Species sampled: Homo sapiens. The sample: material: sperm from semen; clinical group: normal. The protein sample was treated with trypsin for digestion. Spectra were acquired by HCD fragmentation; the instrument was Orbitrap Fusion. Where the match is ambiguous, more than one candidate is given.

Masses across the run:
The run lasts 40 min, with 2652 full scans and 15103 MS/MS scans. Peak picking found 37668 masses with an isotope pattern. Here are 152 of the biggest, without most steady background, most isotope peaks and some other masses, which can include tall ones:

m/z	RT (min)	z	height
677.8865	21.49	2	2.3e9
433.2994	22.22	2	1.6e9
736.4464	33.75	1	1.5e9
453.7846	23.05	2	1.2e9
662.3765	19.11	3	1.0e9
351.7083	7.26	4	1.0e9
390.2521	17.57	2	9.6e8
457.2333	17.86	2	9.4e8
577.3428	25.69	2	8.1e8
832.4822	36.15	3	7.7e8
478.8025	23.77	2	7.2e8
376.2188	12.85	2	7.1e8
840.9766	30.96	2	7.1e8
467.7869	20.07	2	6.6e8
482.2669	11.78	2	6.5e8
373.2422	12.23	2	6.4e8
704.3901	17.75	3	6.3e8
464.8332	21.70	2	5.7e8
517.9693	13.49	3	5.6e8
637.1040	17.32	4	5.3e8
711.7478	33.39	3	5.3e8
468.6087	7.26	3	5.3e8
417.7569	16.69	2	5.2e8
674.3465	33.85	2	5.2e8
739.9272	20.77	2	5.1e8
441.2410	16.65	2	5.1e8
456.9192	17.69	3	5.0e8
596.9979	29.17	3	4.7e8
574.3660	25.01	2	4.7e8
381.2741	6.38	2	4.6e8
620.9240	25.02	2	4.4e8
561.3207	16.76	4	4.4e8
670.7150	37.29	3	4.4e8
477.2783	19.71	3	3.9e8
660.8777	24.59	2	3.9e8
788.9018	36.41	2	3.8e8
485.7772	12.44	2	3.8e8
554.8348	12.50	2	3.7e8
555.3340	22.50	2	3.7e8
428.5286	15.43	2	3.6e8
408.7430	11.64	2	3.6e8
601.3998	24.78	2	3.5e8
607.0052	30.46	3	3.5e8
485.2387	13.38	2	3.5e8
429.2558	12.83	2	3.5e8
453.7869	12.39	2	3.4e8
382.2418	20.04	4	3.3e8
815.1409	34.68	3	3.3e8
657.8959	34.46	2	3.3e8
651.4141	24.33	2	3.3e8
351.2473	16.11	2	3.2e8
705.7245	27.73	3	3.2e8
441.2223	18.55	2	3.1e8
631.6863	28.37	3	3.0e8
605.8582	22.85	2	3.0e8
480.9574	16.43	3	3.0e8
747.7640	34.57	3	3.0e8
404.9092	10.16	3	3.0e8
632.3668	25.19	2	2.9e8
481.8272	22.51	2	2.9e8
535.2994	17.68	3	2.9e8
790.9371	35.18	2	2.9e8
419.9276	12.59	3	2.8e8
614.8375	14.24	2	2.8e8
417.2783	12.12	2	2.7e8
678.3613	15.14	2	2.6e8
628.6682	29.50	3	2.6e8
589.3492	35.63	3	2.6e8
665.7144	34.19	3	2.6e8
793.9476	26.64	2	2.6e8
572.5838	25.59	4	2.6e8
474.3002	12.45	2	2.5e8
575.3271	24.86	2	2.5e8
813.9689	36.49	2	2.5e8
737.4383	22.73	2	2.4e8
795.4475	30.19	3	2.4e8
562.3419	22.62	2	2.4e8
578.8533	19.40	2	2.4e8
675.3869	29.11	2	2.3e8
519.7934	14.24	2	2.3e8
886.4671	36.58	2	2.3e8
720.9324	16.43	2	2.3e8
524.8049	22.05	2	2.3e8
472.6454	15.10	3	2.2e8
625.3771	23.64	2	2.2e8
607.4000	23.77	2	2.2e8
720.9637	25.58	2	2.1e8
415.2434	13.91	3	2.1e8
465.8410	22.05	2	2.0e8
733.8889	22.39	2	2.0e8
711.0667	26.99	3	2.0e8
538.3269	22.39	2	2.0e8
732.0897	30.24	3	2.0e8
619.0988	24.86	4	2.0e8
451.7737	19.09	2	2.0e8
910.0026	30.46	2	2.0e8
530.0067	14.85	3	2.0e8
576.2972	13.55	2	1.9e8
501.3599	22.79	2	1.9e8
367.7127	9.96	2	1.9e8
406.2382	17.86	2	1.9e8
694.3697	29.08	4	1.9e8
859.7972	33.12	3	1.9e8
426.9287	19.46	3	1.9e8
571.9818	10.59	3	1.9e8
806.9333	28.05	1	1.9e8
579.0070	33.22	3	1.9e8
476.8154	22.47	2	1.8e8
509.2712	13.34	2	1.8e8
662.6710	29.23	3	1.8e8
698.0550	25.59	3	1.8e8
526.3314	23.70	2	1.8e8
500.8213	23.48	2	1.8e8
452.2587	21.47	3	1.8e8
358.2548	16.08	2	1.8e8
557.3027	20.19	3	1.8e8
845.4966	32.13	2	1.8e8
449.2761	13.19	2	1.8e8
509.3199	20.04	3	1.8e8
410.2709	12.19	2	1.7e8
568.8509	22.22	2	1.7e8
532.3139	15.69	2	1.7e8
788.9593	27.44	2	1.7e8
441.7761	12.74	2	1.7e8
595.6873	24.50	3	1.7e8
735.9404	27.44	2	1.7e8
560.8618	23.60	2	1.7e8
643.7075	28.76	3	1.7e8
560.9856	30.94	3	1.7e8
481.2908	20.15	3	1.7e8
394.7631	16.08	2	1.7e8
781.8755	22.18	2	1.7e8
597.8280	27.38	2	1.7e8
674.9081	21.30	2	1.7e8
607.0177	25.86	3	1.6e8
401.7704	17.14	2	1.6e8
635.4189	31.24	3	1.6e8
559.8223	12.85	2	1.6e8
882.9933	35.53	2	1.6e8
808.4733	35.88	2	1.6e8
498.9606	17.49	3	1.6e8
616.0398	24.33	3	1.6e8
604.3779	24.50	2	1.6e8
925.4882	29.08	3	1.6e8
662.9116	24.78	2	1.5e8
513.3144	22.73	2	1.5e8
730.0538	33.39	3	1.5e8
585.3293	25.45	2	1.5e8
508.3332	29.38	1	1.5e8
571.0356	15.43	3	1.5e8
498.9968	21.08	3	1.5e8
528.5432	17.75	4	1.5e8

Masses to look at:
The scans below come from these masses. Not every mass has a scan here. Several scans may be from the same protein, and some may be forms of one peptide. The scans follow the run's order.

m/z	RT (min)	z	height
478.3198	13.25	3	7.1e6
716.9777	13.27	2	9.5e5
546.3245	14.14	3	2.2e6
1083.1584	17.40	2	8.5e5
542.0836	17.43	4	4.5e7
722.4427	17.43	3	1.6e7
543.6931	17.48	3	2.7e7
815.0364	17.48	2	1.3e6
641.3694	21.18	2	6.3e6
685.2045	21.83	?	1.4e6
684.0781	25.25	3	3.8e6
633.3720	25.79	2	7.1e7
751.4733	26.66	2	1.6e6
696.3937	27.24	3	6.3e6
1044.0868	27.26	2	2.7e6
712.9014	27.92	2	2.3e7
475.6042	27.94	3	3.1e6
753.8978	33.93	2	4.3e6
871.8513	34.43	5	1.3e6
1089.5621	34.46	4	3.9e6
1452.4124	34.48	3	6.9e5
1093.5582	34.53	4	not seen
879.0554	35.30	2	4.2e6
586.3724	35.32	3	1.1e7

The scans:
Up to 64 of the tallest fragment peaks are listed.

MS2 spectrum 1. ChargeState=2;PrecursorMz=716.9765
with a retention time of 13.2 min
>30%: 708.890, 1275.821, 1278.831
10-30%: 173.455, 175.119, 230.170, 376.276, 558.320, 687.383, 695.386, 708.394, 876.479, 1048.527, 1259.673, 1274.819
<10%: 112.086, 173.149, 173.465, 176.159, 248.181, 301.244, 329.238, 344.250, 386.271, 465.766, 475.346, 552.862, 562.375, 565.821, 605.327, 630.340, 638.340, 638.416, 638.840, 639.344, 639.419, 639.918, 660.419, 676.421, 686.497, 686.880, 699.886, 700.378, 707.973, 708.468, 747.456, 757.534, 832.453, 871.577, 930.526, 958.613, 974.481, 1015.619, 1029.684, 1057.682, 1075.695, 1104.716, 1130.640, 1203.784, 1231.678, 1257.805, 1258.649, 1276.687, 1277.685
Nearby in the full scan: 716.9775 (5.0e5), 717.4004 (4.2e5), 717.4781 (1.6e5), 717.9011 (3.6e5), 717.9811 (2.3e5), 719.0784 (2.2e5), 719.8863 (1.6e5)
Best hit: (+229.16)-VK(+229.16)ANSVK(+229.16), 0.99
From: Cullin-associated NEDD8-dissociated protein 1 (CAND1, Q86VP6)
Peak annotations: 230.170 is intact tag, 301.244 is a1, 329.238 is b1, 376.276 is y1, 475.346 is y2, 552.862 is y6²⁺, 562.375 is y3, 676.421 is y4, 686.497 is b2, 707.973 is parent-H2O²⁺, 708.468 is parent-NH3²⁺, 747.456 is y5, 757.534 is b3, 871.577 is b4, 958.613 is b5, 1029.684 is a6, 1057.682 is b6, 1104.716 is y6
Further peaks fit a co-eluting peptide: (+229.16)-RGDTVATLSER [z=2] - 175.119 is y1, 558.320 is b3, 605.327 is y5, 876.479 is y8, 930.526 is b7, 1048.527 is y10, 1130.640 is b9, 1259.673 is b10

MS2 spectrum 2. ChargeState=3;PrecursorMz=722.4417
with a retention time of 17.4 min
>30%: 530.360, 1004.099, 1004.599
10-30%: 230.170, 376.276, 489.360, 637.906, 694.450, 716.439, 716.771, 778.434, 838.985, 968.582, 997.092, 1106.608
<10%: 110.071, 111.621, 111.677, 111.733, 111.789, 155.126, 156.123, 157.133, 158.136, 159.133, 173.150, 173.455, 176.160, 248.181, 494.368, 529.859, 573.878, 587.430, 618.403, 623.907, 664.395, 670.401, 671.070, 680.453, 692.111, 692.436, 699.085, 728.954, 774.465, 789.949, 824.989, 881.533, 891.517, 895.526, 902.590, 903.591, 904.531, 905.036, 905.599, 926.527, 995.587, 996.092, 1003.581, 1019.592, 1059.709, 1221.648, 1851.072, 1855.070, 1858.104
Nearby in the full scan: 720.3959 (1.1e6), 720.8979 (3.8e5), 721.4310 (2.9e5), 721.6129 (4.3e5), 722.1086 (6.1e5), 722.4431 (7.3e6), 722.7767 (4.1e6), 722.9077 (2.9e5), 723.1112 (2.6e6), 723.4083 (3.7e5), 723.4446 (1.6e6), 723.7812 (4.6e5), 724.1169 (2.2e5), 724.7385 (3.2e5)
Best hit: (+229.16)-K(+229.16)K(+229.16)DSQIC(+57.02)ELK(+229.16), 0.99
From: Mesencephalic astrocyte-derived neurotrophic factor (MANF, P55145)
Peak annotations: 230.170 is intact tag, 376.276 is y1, 489.360 is y2, 530.360 is b3²⁺, 573.878 is b4²⁺, 587.430 is b1, 618.403 is y3, 637.906 is b5²⁺, 694.450 is b6²⁺, 716.439 is parent-H2O³⁺, 716.771 is parent-NH3³⁺, 774.465 is b7²⁺, 778.434 is y4, 789.949 is y9²⁺, 838.985 is b8²⁺, 891.517 is y5, 895.526 is b9²⁺, 1059.709 is b3, 1106.608 is y7

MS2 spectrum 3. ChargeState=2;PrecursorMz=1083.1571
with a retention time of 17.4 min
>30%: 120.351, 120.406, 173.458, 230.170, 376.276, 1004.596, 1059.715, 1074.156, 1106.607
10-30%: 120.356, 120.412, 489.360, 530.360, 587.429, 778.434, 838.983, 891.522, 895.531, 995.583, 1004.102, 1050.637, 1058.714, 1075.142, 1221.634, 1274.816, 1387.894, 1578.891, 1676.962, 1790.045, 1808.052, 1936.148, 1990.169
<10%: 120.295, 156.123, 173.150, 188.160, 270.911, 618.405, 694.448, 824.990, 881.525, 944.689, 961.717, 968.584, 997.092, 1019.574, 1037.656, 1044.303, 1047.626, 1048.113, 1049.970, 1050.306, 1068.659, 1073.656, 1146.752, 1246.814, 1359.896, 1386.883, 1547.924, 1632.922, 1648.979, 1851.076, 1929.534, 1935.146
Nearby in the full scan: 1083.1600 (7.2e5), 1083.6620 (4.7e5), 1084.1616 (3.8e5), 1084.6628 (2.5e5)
Same neutral mass as scan 2, in a different charge state and at about the same time. Recurring here: scan 2's b8²⁺, b9²⁺, y1, y2, y3, y4, y5 and y7.
Best hit: (+229.16)-K(+229.16)K(+229.16)DSQIC(+57.02)ELK(+229.16), 0.99
From: Mesencephalic astrocyte-derived neurotrophic factor (MANF, P55145)
Peak annotations: 230.170 is intact tag, 376.276 is y1, 489.360 is y2, 587.429 is b1, 618.405 is y3, 694.448 is b6²⁺, 778.434 is y4, 838.983 is b8²⁺, 891.522 is y5, 895.531 is b9²⁺, 944.689 is b2, 1019.574 is y6, 1059.715 is b3, 1074.156 is parent-H2O²⁺, 1106.607 is y7, 1146.752 is b4, 1221.634 is y8, 1246.814 is a5, 1274.816 is b5, 1359.896 is a6, 1387.894 is b6, 1547.924 is b7, 1578.891 is y9, 1676.962 is b8, 1790.045 is b9

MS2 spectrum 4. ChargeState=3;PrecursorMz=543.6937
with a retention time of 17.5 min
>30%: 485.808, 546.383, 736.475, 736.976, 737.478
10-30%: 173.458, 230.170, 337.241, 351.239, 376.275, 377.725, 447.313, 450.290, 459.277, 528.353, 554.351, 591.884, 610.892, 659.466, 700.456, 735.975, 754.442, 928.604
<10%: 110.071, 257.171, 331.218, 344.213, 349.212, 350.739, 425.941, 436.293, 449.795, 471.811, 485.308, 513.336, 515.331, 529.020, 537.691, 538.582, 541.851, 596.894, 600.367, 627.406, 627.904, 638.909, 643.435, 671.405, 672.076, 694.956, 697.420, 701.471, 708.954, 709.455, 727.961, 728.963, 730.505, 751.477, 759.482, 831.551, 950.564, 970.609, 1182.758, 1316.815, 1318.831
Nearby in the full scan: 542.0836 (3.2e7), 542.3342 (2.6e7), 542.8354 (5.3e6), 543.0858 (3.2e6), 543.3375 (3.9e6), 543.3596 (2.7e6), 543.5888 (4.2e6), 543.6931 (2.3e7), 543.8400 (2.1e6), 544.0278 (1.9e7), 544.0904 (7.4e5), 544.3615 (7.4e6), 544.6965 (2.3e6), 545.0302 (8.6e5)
Best hit: (+229.16)-NK(+229.16)PTAIVAK(+229.16), 0.99
From: Transketolase-like protein 2 (TKTL2, Q9H0I9)
Peak annotations: 230.170 is intact tag, 344.213 is b1, 351.239 is b2²⁺, 376.275 is y1, 447.313 is y2, 450.290 is b4²⁺, 485.808 is b5²⁺, 537.691 is parent-H2O³⁺, 546.383 is y3, 591.884 is b7²⁺, 627.406 is b8²⁺, 627.904 is b8²⁺ isotope, 643.435 is y8²⁺, 659.466 is y4, 701.471 is b2, 730.505 is y5, 831.551 is y6, 928.604 is y7, 970.609 is b5, 1182.758 is b7

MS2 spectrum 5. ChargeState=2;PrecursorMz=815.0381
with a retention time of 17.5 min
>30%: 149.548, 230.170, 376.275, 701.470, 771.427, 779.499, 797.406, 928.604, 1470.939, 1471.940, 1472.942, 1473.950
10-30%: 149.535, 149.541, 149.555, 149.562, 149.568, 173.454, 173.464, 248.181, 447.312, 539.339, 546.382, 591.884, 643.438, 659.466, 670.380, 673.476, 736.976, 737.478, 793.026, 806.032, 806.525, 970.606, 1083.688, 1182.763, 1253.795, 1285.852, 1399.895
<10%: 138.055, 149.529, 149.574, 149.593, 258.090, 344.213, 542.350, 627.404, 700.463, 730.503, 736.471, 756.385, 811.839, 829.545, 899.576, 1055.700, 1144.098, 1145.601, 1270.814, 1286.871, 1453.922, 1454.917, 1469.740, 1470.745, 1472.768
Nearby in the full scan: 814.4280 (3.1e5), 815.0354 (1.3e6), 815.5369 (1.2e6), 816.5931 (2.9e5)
The same neutral mass as scan 4, in a different charge state and at about the same time. The peaks in common include scan 4's b8²⁺, y1, y2, y3, y4, y5, y7 and y8²⁺.
Best hit: (+229.16)-NK(+229.16)PTAIVAK(+229.16), 0.99
From: Transketolase-like protein 2 (TKTL2, Q9H0I9)
Peak annotations: 230.170 is intact tag, 344.213 is b1, 376.275 is y1, 447.312 is y2, 542.350 is b6²⁺, 546.382 is y3, 591.884 is b7²⁺, 627.404 is b8²⁺, 643.438 is y8²⁺, 659.466 is y4, 673.476 is a2, 701.470 is b2, 730.503 is y5, 806.032 is parent-H2O²⁺, 806.525 is parent-NH3²⁺, 899.576 is b4, 928.604 is y7, 970.606 is b5, 1055.700 is a6, 1083.688 is b6, 1182.763 is b7, 1253.795 is b8, 1285.852 is y8

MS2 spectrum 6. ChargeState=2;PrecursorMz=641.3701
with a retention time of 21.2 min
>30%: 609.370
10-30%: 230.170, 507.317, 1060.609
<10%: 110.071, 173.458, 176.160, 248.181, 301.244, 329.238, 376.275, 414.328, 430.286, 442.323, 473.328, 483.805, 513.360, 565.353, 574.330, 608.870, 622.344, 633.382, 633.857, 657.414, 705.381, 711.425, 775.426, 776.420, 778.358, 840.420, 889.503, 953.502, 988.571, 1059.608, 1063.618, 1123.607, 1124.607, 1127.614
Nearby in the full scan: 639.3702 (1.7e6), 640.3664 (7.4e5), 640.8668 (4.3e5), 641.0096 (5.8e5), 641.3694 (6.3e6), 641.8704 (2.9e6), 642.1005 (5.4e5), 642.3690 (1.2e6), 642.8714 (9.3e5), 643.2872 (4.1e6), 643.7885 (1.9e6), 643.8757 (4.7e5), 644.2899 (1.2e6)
Best hit: (+229.16)-VLAM(+15.99)DMK(+229.16), 0.99
From: Bifunctional epoxide hydrolase 2 (EPHX2, P34913)
Peak annotations: 230.170 is intact tag, 301.244 is a1, 329.238 is b1, 376.275 is y1, 414.328 is a2, 442.323 is b2, 507.317 is y2, 513.360 is b3, 609.370 is parent-CH4SO²⁺, 622.344 is y3, 705.381 is y4-CH4SO, 711.425 is b5-CH4SO, 775.426 is b5, 776.420 is y5-CH4SO, 840.420 is y5, 889.503 is y6-CH4SO, 953.502 is y6

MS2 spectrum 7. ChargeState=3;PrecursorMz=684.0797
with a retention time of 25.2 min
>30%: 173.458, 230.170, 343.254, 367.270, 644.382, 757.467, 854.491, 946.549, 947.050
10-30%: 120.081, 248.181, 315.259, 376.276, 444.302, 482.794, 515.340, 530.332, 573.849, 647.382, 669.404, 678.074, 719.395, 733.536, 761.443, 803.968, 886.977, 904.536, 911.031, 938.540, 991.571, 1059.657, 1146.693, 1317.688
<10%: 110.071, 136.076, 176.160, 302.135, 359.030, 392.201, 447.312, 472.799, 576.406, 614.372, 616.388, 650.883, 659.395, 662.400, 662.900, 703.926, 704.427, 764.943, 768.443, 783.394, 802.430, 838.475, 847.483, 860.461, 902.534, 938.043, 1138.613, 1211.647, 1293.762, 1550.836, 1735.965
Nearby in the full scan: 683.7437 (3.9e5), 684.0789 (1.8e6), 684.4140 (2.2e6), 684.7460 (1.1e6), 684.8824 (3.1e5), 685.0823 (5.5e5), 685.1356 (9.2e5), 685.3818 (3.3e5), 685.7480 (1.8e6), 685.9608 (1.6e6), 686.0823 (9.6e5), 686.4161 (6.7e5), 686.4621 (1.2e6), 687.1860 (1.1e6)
Best hit: (+229.16)-ITAEIFSPNDK(+229.16)K(+229.16), 0.99
From: Oxysterol-binding protein-related protein 9 (OSBPL9, Q96SU4)
Peak annotations: 120.081 is immonium F, 230.170 is intact tag, 302.135 is internal-TAE, 315.259 is a1, 343.254 is b1, 367.270 is y2²⁺, 376.276 is y1, 444.302 is b2, 472.799 is y4-H2O²⁺, 515.340 is b3, 530.332 is y5²⁺, 573.849 is y6²⁺, 616.388 is a4, 644.382 is b4, 647.382 is y7²⁺, 678.074 is parent-H2O³⁺, 703.926 is y8²⁺, 704.427 is y8²⁺ isotope, 733.536 is y2, 757.467 is b5, 768.443 is y9²⁺, 803.968 is y10²⁺, 854.491 is y11²⁺, 904.536 is b6, 991.571 is b7, 1059.657 is y5, 1146.693 is y6, 1293.762 is y7, 1317.688 is b10

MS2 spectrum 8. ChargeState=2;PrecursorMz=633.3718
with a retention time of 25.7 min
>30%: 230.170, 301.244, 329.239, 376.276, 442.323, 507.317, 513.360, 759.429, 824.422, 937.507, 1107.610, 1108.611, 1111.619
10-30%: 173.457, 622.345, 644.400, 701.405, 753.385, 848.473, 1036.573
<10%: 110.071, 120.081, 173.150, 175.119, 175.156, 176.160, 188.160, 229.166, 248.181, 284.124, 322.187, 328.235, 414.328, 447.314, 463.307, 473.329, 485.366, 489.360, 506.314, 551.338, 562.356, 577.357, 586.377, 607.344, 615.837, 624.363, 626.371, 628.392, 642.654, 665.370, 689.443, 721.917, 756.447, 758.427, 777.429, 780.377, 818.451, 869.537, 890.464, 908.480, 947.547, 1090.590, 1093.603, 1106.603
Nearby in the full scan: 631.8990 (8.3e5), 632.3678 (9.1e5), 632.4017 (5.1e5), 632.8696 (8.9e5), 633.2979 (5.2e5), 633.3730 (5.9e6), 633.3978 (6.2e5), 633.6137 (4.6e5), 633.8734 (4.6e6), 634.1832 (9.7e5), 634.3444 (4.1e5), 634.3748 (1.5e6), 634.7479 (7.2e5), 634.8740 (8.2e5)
Against scan 6, this peptide measures about 16.00 Da lighter. Recurring here: scan 6's b1, b2, b3, y1, y2 and y3. Moved by the same mass: that scan's b5 to 759.429, y5 to 824.422, y6 to 937.507.
Best hit: (+229.16)-VLAMDMK(+229.16), 0.99
From: Bifunctional epoxide hydrolase 2 (EPHX2, P34913)
Peak annotations: 230.170 is intact tag, 301.244 is a1, 329.239 is b1, 376.276 is y1, 414.328 is a2, 442.323 is b2, 485.366 is a3, 507.317 is y2, 513.360 is b3, 622.345 is y3, 624.363 is parent-H2O²⁺, 644.400 is b4, 753.385 is y4, 759.429 is b5, 824.422 is y5, 890.464 is b6, 937.507 is y6

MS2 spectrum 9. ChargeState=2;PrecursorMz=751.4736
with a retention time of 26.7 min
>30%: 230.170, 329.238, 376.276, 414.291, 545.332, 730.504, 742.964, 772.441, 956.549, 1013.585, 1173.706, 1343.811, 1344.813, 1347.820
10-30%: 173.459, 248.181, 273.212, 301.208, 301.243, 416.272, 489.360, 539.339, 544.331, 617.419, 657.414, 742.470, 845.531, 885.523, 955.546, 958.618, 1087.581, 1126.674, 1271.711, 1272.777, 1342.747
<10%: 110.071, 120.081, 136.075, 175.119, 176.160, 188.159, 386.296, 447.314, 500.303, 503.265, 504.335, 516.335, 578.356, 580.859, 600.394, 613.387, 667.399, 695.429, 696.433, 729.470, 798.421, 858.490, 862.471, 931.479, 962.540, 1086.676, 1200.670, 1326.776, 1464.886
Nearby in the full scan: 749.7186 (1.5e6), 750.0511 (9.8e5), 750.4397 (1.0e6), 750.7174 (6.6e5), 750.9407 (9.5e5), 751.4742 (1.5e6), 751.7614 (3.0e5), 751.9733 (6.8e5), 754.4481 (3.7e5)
Best hit: (+229.16)-VSQLDIQIK(+229.16), 0.99
From: Early endosome antigen 1 (EEA1, Q15075)
Peak annotations: 230.170 is intact tag, 301.243 is a1, 329.238 is b1, 376.276 is y1, 416.272 is b2, 489.360 is y2, 516.335 is a3, 544.331 is b3, 578.356 is y8-H2O²⁺, 600.394 is y3-NH3, 617.419 is y3, 657.414 is b4, 730.504 is y4, 742.470 is parent-H2O²⁺, 742.964 is parent-NH3²⁺, 772.441 is b5, 845.531 is y5, 885.523 is b6, 958.618 is y6, 1013.585 is b7, 1086.676 is y7, 1126.674 is b8, 1173.706 is y8
Further peaks fit a co-eluting peptide: (+229.16)-AIMPYGVYK(+229.16) [z=2] - 414.291 is b2, 539.339 is y2, 545.332 is b3, 695.429 is y4, 858.490 is y5, 862.471 is b6, 955.546 is y6

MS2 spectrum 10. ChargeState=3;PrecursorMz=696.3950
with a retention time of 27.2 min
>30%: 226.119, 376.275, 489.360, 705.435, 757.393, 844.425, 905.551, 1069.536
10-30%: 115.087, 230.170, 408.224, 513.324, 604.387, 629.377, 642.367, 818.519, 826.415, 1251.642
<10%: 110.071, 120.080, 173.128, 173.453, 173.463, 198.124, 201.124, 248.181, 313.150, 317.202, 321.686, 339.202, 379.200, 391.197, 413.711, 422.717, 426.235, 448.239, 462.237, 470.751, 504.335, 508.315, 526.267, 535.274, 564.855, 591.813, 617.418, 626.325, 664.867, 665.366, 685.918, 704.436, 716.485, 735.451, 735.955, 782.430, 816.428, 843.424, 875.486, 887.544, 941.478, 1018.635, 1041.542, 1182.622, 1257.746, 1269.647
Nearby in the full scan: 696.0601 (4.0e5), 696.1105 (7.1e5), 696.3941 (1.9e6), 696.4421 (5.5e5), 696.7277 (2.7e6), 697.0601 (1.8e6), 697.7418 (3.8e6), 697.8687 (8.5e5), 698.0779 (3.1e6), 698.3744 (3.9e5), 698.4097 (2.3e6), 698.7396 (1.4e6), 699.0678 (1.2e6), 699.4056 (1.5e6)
Best hit: (+229.16)-SPVEDSPQISITDIK(+229.16), 0.99
From: Transketolase-like protein 2 (TKTL2, Q9H0I9)
Peak annotations: 173.128 is internal-IS-CO, 198.124 is internal-PQ-CO, 201.124 is internal-IS, 226.119 is internal-PQ, 230.170 is intact tag, 313.150 is internal-SPQ, 317.202 is b1, 339.202 is internal-PQI, 376.275 is y1, 426.235 is internal-SPQI, 489.360 is y2, 513.324 is b3, 604.387 is y3, 642.367 is b4, 705.435 is y4, 757.393 is b5, 816.428 is a6, 818.519 is y5, 826.415 is b6-H2O, 844.425 is b6, 887.544 is y6-H2O, 905.551 is y6, 941.478 is b7, 1018.635 is y7, 1041.542 is a8, 1069.536 is b8, 1182.622 is b9, 1251.642 is b10-H2O, 1269.647 is b10

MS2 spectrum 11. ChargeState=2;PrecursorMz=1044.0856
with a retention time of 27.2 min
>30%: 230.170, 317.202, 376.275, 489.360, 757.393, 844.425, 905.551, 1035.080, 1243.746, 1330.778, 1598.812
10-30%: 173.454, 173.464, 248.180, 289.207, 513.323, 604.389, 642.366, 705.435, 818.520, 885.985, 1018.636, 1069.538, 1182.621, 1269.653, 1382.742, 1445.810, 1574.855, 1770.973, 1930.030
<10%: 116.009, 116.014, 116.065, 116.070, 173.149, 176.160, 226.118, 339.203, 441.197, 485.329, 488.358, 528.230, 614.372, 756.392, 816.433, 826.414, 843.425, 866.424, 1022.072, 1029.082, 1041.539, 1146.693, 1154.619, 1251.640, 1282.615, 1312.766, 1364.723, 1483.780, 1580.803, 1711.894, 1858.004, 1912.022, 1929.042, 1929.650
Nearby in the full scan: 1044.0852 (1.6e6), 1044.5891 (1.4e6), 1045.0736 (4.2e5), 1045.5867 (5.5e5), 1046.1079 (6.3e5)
Same neutral mass as scan 10, in a different charge state and at about the same time. The peaks in common include that scan's b10, y1, y2, y3, y4, y5, y6 and y7.
Best hit: (+229.16)-SPVEDSPQISITDIK(+229.16), 0.99
From: Transketolase-like protein 2 (TKTL2, Q9H0I9)
Peak annotations: 226.118 is internal-PQ, 230.170 is intact tag, 289.207 is a1, 317.202 is b1, 339.203 is internal-PQI, 376.275 is y1, 441.197 is internal-PVED, 485.329 is a3, 489.360 is y2, 513.323 is b3, 528.230 is internal-PVEDS, 604.389 is y3, 614.372 is a4, 642.366 is b4, 705.435 is y4, 757.393 is b5, 816.433 is a6, 818.520 is y5, 826.414 is b6-H2O, 844.425 is b6, 885.985 is y14²⁺, 905.551 is y6, 1018.636 is y7, 1035.080 is parent-H2O²⁺, 1041.539 is a8, 1069.538 is b8, 1146.693 is y8, 1154.619 is a9, 1182.621 is b9, 1243.746 is y9, 1251.640 is b10-H2O, 1269.653 is b10, 1312.766 is y10-H2O, 1330.778 is y10, 1364.723 is b11-H2O, 1382.742 is b11, 1445.810 is y11, 1483.780 is b12, 1574.855 is y12, 1580.803 is b13-H2O, 1598.812 is b13, 1711.894 is b14, 1770.973 is y14

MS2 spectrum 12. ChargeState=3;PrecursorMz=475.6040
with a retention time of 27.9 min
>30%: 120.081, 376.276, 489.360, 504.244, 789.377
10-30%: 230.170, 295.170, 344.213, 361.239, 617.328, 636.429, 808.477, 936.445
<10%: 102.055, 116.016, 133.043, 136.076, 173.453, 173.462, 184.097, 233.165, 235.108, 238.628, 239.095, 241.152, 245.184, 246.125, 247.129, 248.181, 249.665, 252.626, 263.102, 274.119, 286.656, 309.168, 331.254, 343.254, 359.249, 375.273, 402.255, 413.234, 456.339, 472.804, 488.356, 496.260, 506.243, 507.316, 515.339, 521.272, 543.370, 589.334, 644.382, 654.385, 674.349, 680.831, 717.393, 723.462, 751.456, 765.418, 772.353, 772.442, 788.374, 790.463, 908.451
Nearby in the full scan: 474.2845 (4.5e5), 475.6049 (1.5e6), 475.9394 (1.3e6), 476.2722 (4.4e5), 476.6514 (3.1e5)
Best hit: (+229.16)-NC(+57.02)IGDFLK(+229.16), 0.99
From: Cullin-associated NEDD8-dissociated protein 1 (CAND1, Q86VP6)
Peak annotations: 120.081 is immonium F, 133.043 is immonium C(cam), 230.170 is intact tag, 235.108 is internal-DF-CO, 245.184 is y2²⁺, 263.102 is internal-DF, 344.213 is b1, 359.249 is y1-NH3, 376.276 is y1, 489.360 is y2, 504.244 is b2, 589.334 is a3, 617.328 is b3, 636.429 is y3, 674.349 is b4, 751.456 is y4, 772.353 is b5-NH3, 789.377 is b5, 790.463 is y5-H2O, 808.477 is y5, 908.451 is a6, 936.445 is b6

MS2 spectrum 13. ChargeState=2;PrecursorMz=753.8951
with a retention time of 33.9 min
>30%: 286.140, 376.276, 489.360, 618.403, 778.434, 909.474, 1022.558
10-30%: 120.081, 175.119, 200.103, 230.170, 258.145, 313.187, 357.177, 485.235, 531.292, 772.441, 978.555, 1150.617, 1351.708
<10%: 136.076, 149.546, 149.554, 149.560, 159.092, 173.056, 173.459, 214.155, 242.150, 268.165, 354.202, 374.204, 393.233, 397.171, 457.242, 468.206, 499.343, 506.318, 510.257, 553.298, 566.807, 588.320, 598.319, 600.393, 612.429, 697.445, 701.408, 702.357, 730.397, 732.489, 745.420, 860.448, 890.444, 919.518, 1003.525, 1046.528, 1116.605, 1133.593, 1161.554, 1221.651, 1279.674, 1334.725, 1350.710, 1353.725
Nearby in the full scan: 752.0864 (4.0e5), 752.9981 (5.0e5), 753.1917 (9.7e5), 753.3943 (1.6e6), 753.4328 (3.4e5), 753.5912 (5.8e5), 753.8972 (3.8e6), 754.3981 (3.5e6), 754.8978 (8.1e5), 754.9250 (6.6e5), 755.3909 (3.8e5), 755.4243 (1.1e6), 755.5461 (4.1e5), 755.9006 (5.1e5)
Best hit: DGLAQLMC(+57.02)ELK(+229.16), 0.99
From: Bifunctional epoxide hydrolase 2 (EPHX2, P34913)
Peak annotations: 173.056 is b2, 200.103 is internal-AQ, 214.155 is internal-QL-CO, 230.170 is intact tag, 242.150 is internal-QL, 258.145 is a3, 286.140 is b3, 313.187 is internal-LAQ, 357.177 is b4, 376.276 is y1, 457.242 is a5, 468.206 is b5-NH3, 485.235 is b5, 489.360 is y2, 566.807 is y7-H2O²⁺, 598.319 is b6, 600.393 is y3-H2O, 618.403 is y3, 778.434 is y4, 909.474 is y5, 1022.558 is y6, 1133.593 is y7-NH3, 1150.617 is y7, 1221.651 is y8

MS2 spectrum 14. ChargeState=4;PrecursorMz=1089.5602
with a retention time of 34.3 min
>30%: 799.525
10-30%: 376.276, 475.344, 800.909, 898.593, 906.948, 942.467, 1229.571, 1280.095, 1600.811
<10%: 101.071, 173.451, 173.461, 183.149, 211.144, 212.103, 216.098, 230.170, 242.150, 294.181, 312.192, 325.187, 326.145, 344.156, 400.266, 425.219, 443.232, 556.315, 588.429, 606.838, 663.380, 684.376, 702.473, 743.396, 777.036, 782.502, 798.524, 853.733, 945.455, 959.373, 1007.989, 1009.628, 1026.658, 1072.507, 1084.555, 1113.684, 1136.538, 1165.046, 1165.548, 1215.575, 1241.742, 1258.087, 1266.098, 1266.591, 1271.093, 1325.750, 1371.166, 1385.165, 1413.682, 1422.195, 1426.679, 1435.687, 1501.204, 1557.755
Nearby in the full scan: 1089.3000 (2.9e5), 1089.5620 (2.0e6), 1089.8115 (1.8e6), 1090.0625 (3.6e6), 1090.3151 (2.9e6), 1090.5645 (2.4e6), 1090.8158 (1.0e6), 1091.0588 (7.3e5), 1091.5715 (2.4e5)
Best hit: (+229.16)-QTRPVQSWLC(+57.02)DPDAMEQGETPLTMLQSQVPNIVK(+229.16), 0.98
From: Cullin-associated NEDD8-dissociated protein 1 (CAND1, Q86VP6)
Peak annotations: 101.071 is immonium Q, 183.149 is internal-PL-CO, 211.144 is internal-PL, 212.103 is internal-PN, 216.098 is internal-QS, 230.170 is intact tag, 242.150 is internal-LQ, 294.181 is internal-TPL-H2O, 312.192 is internal-TPL, 325.187 is internal-PVQ, 326.145 is internal-QSQ-H2O, 344.156 is internal-QSQ, 376.276 is y1, 400.266 is y5²⁺, 443.232 is internal-PLTM, 475.344 is y2, 556.315 is internal-PLTML, 588.429 is y3, 606.838 is b8²⁺, 663.380 is b9²⁺, 684.376 is internal-PLTMLQ, 702.473 is y4, 743.396 is b10²⁺, 782.502 is y5-NH3, 799.525 is y5, 800.909 is b11²⁺, 898.593 is y6, 906.948 is b13²⁺, 942.467 is b14²⁺, 1007.989 is b15²⁺, 1009.628 is y7-NH3, 1026.658 is y7, 1072.507 is b16²⁺, 1113.684 is y8, 1136.538 is b17²⁺, 1165.046 is b18²⁺, 1165.548 is b18²⁺ isotope, 1229.571 is b19²⁺, 1241.742 is y9, 1271.093 is b20-H2O²⁺, 1280.095 is b20²⁺, 1325.750 is b9, 1385.165 is b22²⁺, 1426.679 is b23-H2O²⁺, 1435.687 is b23²⁺, 1501.204 is b24²⁺, 1557.755 is b25²⁺, 1600.811 is b11

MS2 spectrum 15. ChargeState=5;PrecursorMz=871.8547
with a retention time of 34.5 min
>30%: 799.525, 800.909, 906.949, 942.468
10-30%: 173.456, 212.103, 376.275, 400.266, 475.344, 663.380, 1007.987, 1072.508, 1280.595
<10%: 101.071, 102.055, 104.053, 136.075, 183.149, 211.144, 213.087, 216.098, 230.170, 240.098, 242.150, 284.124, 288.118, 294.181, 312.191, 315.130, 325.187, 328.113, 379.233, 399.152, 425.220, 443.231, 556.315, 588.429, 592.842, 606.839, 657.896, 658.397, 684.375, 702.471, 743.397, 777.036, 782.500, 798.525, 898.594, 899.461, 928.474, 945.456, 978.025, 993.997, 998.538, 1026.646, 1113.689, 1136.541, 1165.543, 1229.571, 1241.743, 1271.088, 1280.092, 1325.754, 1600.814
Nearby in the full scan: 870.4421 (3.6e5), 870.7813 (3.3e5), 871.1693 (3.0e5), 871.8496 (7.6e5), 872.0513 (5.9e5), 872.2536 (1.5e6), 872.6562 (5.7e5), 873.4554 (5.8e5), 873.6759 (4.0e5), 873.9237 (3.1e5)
Same neutral mass as scan 14, at another charge and at about the same time. The peaks in common include scan 14's y3, y4, y5, y5²⁺, y6, y7, y8 and y9.
Best hit: (+229.16)-QTRPVQSWLC(+57.02)DPDAMEQGETPLTMLQSQVPNIVK(+229.16), 0.99
From: Cullin-associated NEDD8-dissociated protein 1 (CAND1, Q86VP6)
Peak annotations: 101.071 is immonium Q, 102.055 is immonium E, 104.053 is immonium M, 183.149 is internal-PL-CO, 211.144 is internal-PL, 212.103 is internal-PN, 213.087 is internal-DP, 216.098 is internal-QS, 230.170 is intact tag, 242.150 is internal-LQ, 284.124 is internal-PDA, 288.118 is internal-GET, 294.181 is internal-TPL-H2O, 312.191 is internal-TPL, 315.130 is internal-EQG, 325.187 is internal-PVQ, 328.113 is internal-DPD, 376.275 is y1, 399.152 is internal-DPDA, 400.266 is y5²⁺, 443.231 is internal-PLTM, 475.344 is y2, 556.315 is internal-PLTML, 588.429 is y3, 606.839 is b8²⁺, 663.380 is b9²⁺, 684.375 is internal-PLTMLQ, 702.471 is y4, 743.397 is b10²⁺, 782.500 is y5-NH3, 799.525 is y5, 800.909 is b11²⁺, 898.594 is y6, 906.949 is b13²⁺, 942.468 is b14²⁺, 1007.987 is b15²⁺, 1026.646 is y7, 1072.508 is b16²⁺, 1113.689 is y8, 1136.541 is b17²⁺, 1229.571 is b19²⁺, 1241.743 is y9, 1271.088 is b20-H2O²⁺, 1280.092 is b20²⁺, 1280.595 is b20²⁺ isotope, 1325.754 is b9, 1600.814 is b11

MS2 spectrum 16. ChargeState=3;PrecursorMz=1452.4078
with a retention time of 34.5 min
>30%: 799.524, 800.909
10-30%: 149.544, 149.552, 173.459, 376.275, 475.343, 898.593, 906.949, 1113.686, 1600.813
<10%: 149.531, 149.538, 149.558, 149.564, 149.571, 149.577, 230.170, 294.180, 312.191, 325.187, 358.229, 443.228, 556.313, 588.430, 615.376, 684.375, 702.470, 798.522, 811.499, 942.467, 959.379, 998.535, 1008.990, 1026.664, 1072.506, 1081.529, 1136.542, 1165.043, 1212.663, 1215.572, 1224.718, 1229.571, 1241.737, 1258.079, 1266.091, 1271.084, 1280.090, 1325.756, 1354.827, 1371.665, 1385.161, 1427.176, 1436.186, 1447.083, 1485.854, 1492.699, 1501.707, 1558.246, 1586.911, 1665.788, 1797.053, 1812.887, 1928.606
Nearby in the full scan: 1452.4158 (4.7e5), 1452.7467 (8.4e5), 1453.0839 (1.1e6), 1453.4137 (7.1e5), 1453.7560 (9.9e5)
Same neutral mass as scan 14, in a different charge state and at about the same time. The peaks in common include that scan's y1, y2, y3, y4, y5, y6, y8 and y9.
Best hit: (+229.16)-QTRPVQSWLC(+57.02)DPDAMEQGETPLTMLQSQVPNIVK(+229.16), 0.99
From: Cullin-associated NEDD8-dissociated protein 1 (CAND1, Q86VP6)
Peak annotations: 230.170 is intact tag, 294.180 is internal-TPL-H2O, 312.191 is internal-TPL, 325.187 is internal-PVQ, 358.229 is b1, 376.275 is y1, 443.228 is internal-QSQV, 475.343 is y2, 556.313 is internal-PLTML, 588.430 is y3, 615.376 is b3, 684.375 is internal-PLTMLQ, 702.470 is y4, 799.524 is y5, 800.909 is b11²⁺, 811.499 is b5, 898.593 is y6, 906.949 is b13²⁺, 942.467 is b14²⁺, 1072.506 is b16²⁺, 1113.686 is y8, 1136.542 is b17²⁺, 1165.043 is b18²⁺, 1212.663 is b8, 1224.718 is y9-NH3, 1229.571 is b19²⁺, 1241.737 is y9, 1271.084 is b20-H2O²⁺, 1280.090 is b20²⁺, 1325.756 is b9, 1354.827 is y10, 1385.161 is b22²⁺, 1427.176 is b23-NH3²⁺, 1485.854 is y11, 1492.699 is b24-NH3²⁺, 1586.911 is y12, 1600.813 is b11, 1797.053 is y14, 1812.887 is b13

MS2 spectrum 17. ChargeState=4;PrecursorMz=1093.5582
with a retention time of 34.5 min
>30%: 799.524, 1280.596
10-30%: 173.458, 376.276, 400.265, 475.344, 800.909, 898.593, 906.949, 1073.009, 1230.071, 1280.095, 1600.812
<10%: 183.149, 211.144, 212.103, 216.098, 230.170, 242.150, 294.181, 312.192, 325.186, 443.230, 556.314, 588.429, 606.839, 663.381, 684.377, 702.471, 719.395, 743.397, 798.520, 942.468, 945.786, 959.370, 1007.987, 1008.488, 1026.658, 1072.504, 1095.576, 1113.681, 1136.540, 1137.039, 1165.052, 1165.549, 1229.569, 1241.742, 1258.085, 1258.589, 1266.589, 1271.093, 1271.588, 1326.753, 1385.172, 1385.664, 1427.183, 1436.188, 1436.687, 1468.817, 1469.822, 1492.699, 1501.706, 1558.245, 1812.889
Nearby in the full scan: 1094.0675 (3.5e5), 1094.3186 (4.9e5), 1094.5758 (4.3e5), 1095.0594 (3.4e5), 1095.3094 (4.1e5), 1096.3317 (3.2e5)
Compared with scan 15, this peptide measures about 15.97 Da heavier. Shared peaks include that scan's y3, y4, y5, y5²⁺, y6, y7, y8 and y9.
Best hit: (+229.16)-QTRPVQSWLC(+57.02)DPDAMEQGETPLTM(+15.99)LQSQVPNIVK(+229.16), 0.99
From: Cullin-associated NEDD8-dissociated protein 1 (CAND1, Q86VP6)
Peak annotations: 183.149 is internal-PL-CO, 211.144 is internal-PL, 212.103 is internal-PN, 216.098 is internal-QS, 230.170 is intact tag, 242.150 is internal-LQ, 294.181 is internal-TPL-H2O, 312.192 is internal-TPL, 325.186 is internal-PVQ, 376.276 is y1, 400.265 is y5²⁺, 475.344 is y2, 588.429 is y3, 606.839 is b8²⁺, 663.381 is b9²⁺, 702.471 is y4, 743.397 is b10²⁺, 799.524 is y5, 800.909 is b11²⁺, 898.593 is y6, 906.949 is b13²⁺, 942.468 is b14²⁺, 1007.987 is b15²⁺, 1008.488 is b15²⁺ isotope, 1026.658 is y7, 1072.504 is b16²⁺, 1073.009 is b16²⁺ isotope, 1113.681 is y8, 1136.540 is b17²⁺, 1137.039 is b17²⁺ isotope, 1165.052 is b18²⁺, 1165.549 is b18²⁺ isotope, 1229.569 is b19²⁺, 1230.071 is b19²⁺ isotope, 1241.742 is y9, 1271.093 is b20-H2O²⁺, 1271.588 is b20-NH3²⁺, 1280.095 is b20²⁺, 1280.596 is b20²⁺ isotope, 1385.172 is b22²⁺, 1427.183 is b23-NH3²⁺, 1600.812 is b11, 1812.889 is b13

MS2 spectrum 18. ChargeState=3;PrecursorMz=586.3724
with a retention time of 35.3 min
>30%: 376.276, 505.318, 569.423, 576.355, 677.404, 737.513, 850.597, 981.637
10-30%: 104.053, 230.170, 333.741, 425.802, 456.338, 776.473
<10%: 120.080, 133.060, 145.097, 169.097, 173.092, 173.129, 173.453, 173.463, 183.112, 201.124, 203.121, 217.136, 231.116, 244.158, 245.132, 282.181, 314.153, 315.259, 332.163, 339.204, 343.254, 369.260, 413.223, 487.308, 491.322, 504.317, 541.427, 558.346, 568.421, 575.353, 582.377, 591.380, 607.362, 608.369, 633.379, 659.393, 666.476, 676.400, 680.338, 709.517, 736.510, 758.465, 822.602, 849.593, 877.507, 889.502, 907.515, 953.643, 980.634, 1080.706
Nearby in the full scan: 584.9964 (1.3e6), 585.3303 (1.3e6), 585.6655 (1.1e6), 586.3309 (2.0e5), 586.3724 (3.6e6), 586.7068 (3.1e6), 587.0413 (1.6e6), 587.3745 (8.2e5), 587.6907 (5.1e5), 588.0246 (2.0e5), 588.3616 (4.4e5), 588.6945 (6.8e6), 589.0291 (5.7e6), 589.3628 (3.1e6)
Best hit: (+229.16)-ILIPALMVTAEK(+229.16), 0.99
From: Bifunctional epoxide hydrolase 2 (EPHX2, P34913)
Peak annotations: 104.053 is immonium M, 145.097 is internal-TA-CO, 169.097 is internal-PA, 173.092 is internal-TA, 173.129 is internal-VT-CO, 183.112 is internal-VT-H2O, 201.124 is internal-VT, 203.121 is internal-MV-CO, 217.136 is internal-LM-CO, 230.170 is intact tag, 231.116 is internal-MV, 244.158 is y2-H2O²⁺, 245.132 is internal-LM, 282.181 is internal-IPA, 314.153 is internal-MVT-H2O, 315.259 is a1, 332.163 is internal-MVT, 339.204 is y4²⁺, 343.254 is b1, 376.276 is y1, 413.223 is internal-PALM, 456.338 is b2, 487.308 is y2-H2O, 505.318 is y2, 541.427 is a3, 558.346 is y3-H2O, 569.423 is b3, 576.355 is y3, 659.393 is y4-H2O, 666.476 is b4, 677.404 is y4, 709.517 is a5, 737.513 is b5, 758.465 is y5-H2O, 776.473 is y5, 822.602 is a6, 850.597 is b6, 889.502 is y6-H2O, 907.515 is y6, 953.643 is a7, 981.637 is b7, 1080.706 is b8

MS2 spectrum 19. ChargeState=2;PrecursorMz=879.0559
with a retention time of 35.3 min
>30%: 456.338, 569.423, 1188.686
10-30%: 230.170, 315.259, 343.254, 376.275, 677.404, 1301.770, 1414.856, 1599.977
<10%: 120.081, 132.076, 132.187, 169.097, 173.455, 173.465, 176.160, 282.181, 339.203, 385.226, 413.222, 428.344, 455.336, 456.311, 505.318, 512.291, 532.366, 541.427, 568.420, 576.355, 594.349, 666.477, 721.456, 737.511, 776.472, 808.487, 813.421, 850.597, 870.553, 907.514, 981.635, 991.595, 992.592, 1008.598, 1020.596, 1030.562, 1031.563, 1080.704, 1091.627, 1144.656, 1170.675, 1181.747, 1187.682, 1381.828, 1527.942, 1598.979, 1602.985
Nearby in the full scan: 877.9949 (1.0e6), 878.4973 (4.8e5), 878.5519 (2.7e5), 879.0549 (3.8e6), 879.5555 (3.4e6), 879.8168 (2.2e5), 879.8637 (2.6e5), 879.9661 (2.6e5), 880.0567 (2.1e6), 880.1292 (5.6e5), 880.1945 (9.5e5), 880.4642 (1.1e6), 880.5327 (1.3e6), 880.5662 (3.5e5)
The same neutral mass as scan 18, at another charge and at about the same time. The peaks in common include scan 18's b7, b8, y1, y2, y3, y4, y5 and y6.
Best hit: (+229.16)-ILIPALMVTAEK(+229.16), 0.99
From: Bifunctional epoxide hydrolase 2 (EPHX2, P34913)
Peak annotations: 169.097 is internal-PA, 230.170 is intact tag, 282.181 is internal-IPA, 315.259 is a1, 343.254 is b1, 376.275 is y1, 413.222 is internal-PALM, 428.344 is a2, 456.338 is b2, 505.318 is y2, 512.291 is internal-PALMV, 541.427 is a3, 569.423 is b3, 576.355 is y3, 666.477 is b4, 677.404 is y4, 737.511 is b5, 776.472 is y5, 850.597 is b6, 907.514 is y6, 981.635 is b7, 1020.596 is y7, 1080.704 is b8, 1091.627 is y8, 1170.675 is y9-H2O, 1181.747 is b9, 1188.686 is y9, 1301.770 is y10, 1381.828 is b11, 1414.856 is y11

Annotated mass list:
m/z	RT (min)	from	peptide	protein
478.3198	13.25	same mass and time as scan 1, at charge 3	(+229.16)-VK(+229.16)ANSVK(+229.16)	CAND1
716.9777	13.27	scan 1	(+229.16)-VK(+229.16)ANSVK(+229.16)	CAND1
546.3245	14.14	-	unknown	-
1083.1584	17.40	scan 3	(+229.16)-K(+229.16)K(+229.16)DSQIC(+57.02)ELK(+229.16)	MANF
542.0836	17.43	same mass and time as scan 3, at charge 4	(+229.16)-K(+229.16)K(+229.16)DSQIC(+57.02)ELK(+229.16)	MANF
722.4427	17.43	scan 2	(+229.16)-K(+229.16)K(+229.16)DSQIC(+57.02)ELK(+229.16)	MANF
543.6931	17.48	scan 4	(+229.16)-NK(+229.16)PTAIVAK(+229.16)	TKTL2
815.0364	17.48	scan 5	(+229.16)-NK(+229.16)PTAIVAK(+229.16)	TKTL2
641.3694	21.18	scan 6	(+229.16)-VLAM(+15.99)DMK(+229.16)	EPHX2
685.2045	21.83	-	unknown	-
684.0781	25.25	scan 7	(+229.16)-ITAEIFSPNDK(+229.16)K(+229.16)	OSBPL9
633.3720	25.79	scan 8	(+229.16)-VLAMDMK(+229.16)	EPHX2
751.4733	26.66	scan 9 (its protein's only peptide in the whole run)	(+229.16)-VSQLDIQIK(+229.16)	EEA1 (rests on one peptide)
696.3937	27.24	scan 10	(+229.16)-SPVEDSPQISITDIK(+229.16)	TKTL2
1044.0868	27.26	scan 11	(+229.16)-SPVEDSPQISITDIK(+229.16)	TKTL2
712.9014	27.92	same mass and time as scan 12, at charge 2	(+229.16)-NC(+57.02)IGDFLK(+229.16)	CAND1
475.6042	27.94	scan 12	(+229.16)-NC(+57.02)IGDFLK(+229.16)	CAND1
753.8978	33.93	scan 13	DGLAQLMC(+57.02)ELK(+229.16)	EPHX2
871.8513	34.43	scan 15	(+229.16)-QTRPVQSWLC(+57.02)DPDAMEQGETPLTMLQSQVPNIVK(+229.16)	CAND1
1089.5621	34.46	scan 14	(+229.16)-QTRPVQSWLC(+57.02)DPDAMEQGETPLTMLQSQVPNIVK(+229.16)	CAND1
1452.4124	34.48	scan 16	(+229.16)-QTRPVQSWLC(+57.02)DPDAMEQGETPLTMLQSQVPNIVK(+229.16)	CAND1
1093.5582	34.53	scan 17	(+229.16)-QTRPVQSWLC(+57.02)DPDAMEQGETPLTM(+15.99)LQSQVPNIVK(+229.16)	CAND1
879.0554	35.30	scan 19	(+229.16)-ILIPALMVTAEK(+229.16)	EPHX2
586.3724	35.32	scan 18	(+229.16)-ILIPALMVTAEK(+229.16)	EPHX2

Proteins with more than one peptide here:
- Scans 1, 12, 14, 15, 16 and 17: 3 peptides of Cullin-associated NEDD8-dissociated protein 1 (CAND1, Q86VP6). These scans cover residues 404-437, 1006-1013 and 1157-1163 of its 1230 residues.
- Scans 4, 5, 10 and 11: 2 peptides of Transketolase-like protein 2 (TKTL2, Q9H0I9). These scans cover residues 237-245 and 292-306 of its 626 residues.
- Scans 6, 8, 13, 18 and 19: 3 peptides of Bifunctional epoxide hydrolase 2 (EPHX2, P34913). These scans cover residues 134-144, 288-294 and 484-495 of its 555 residues.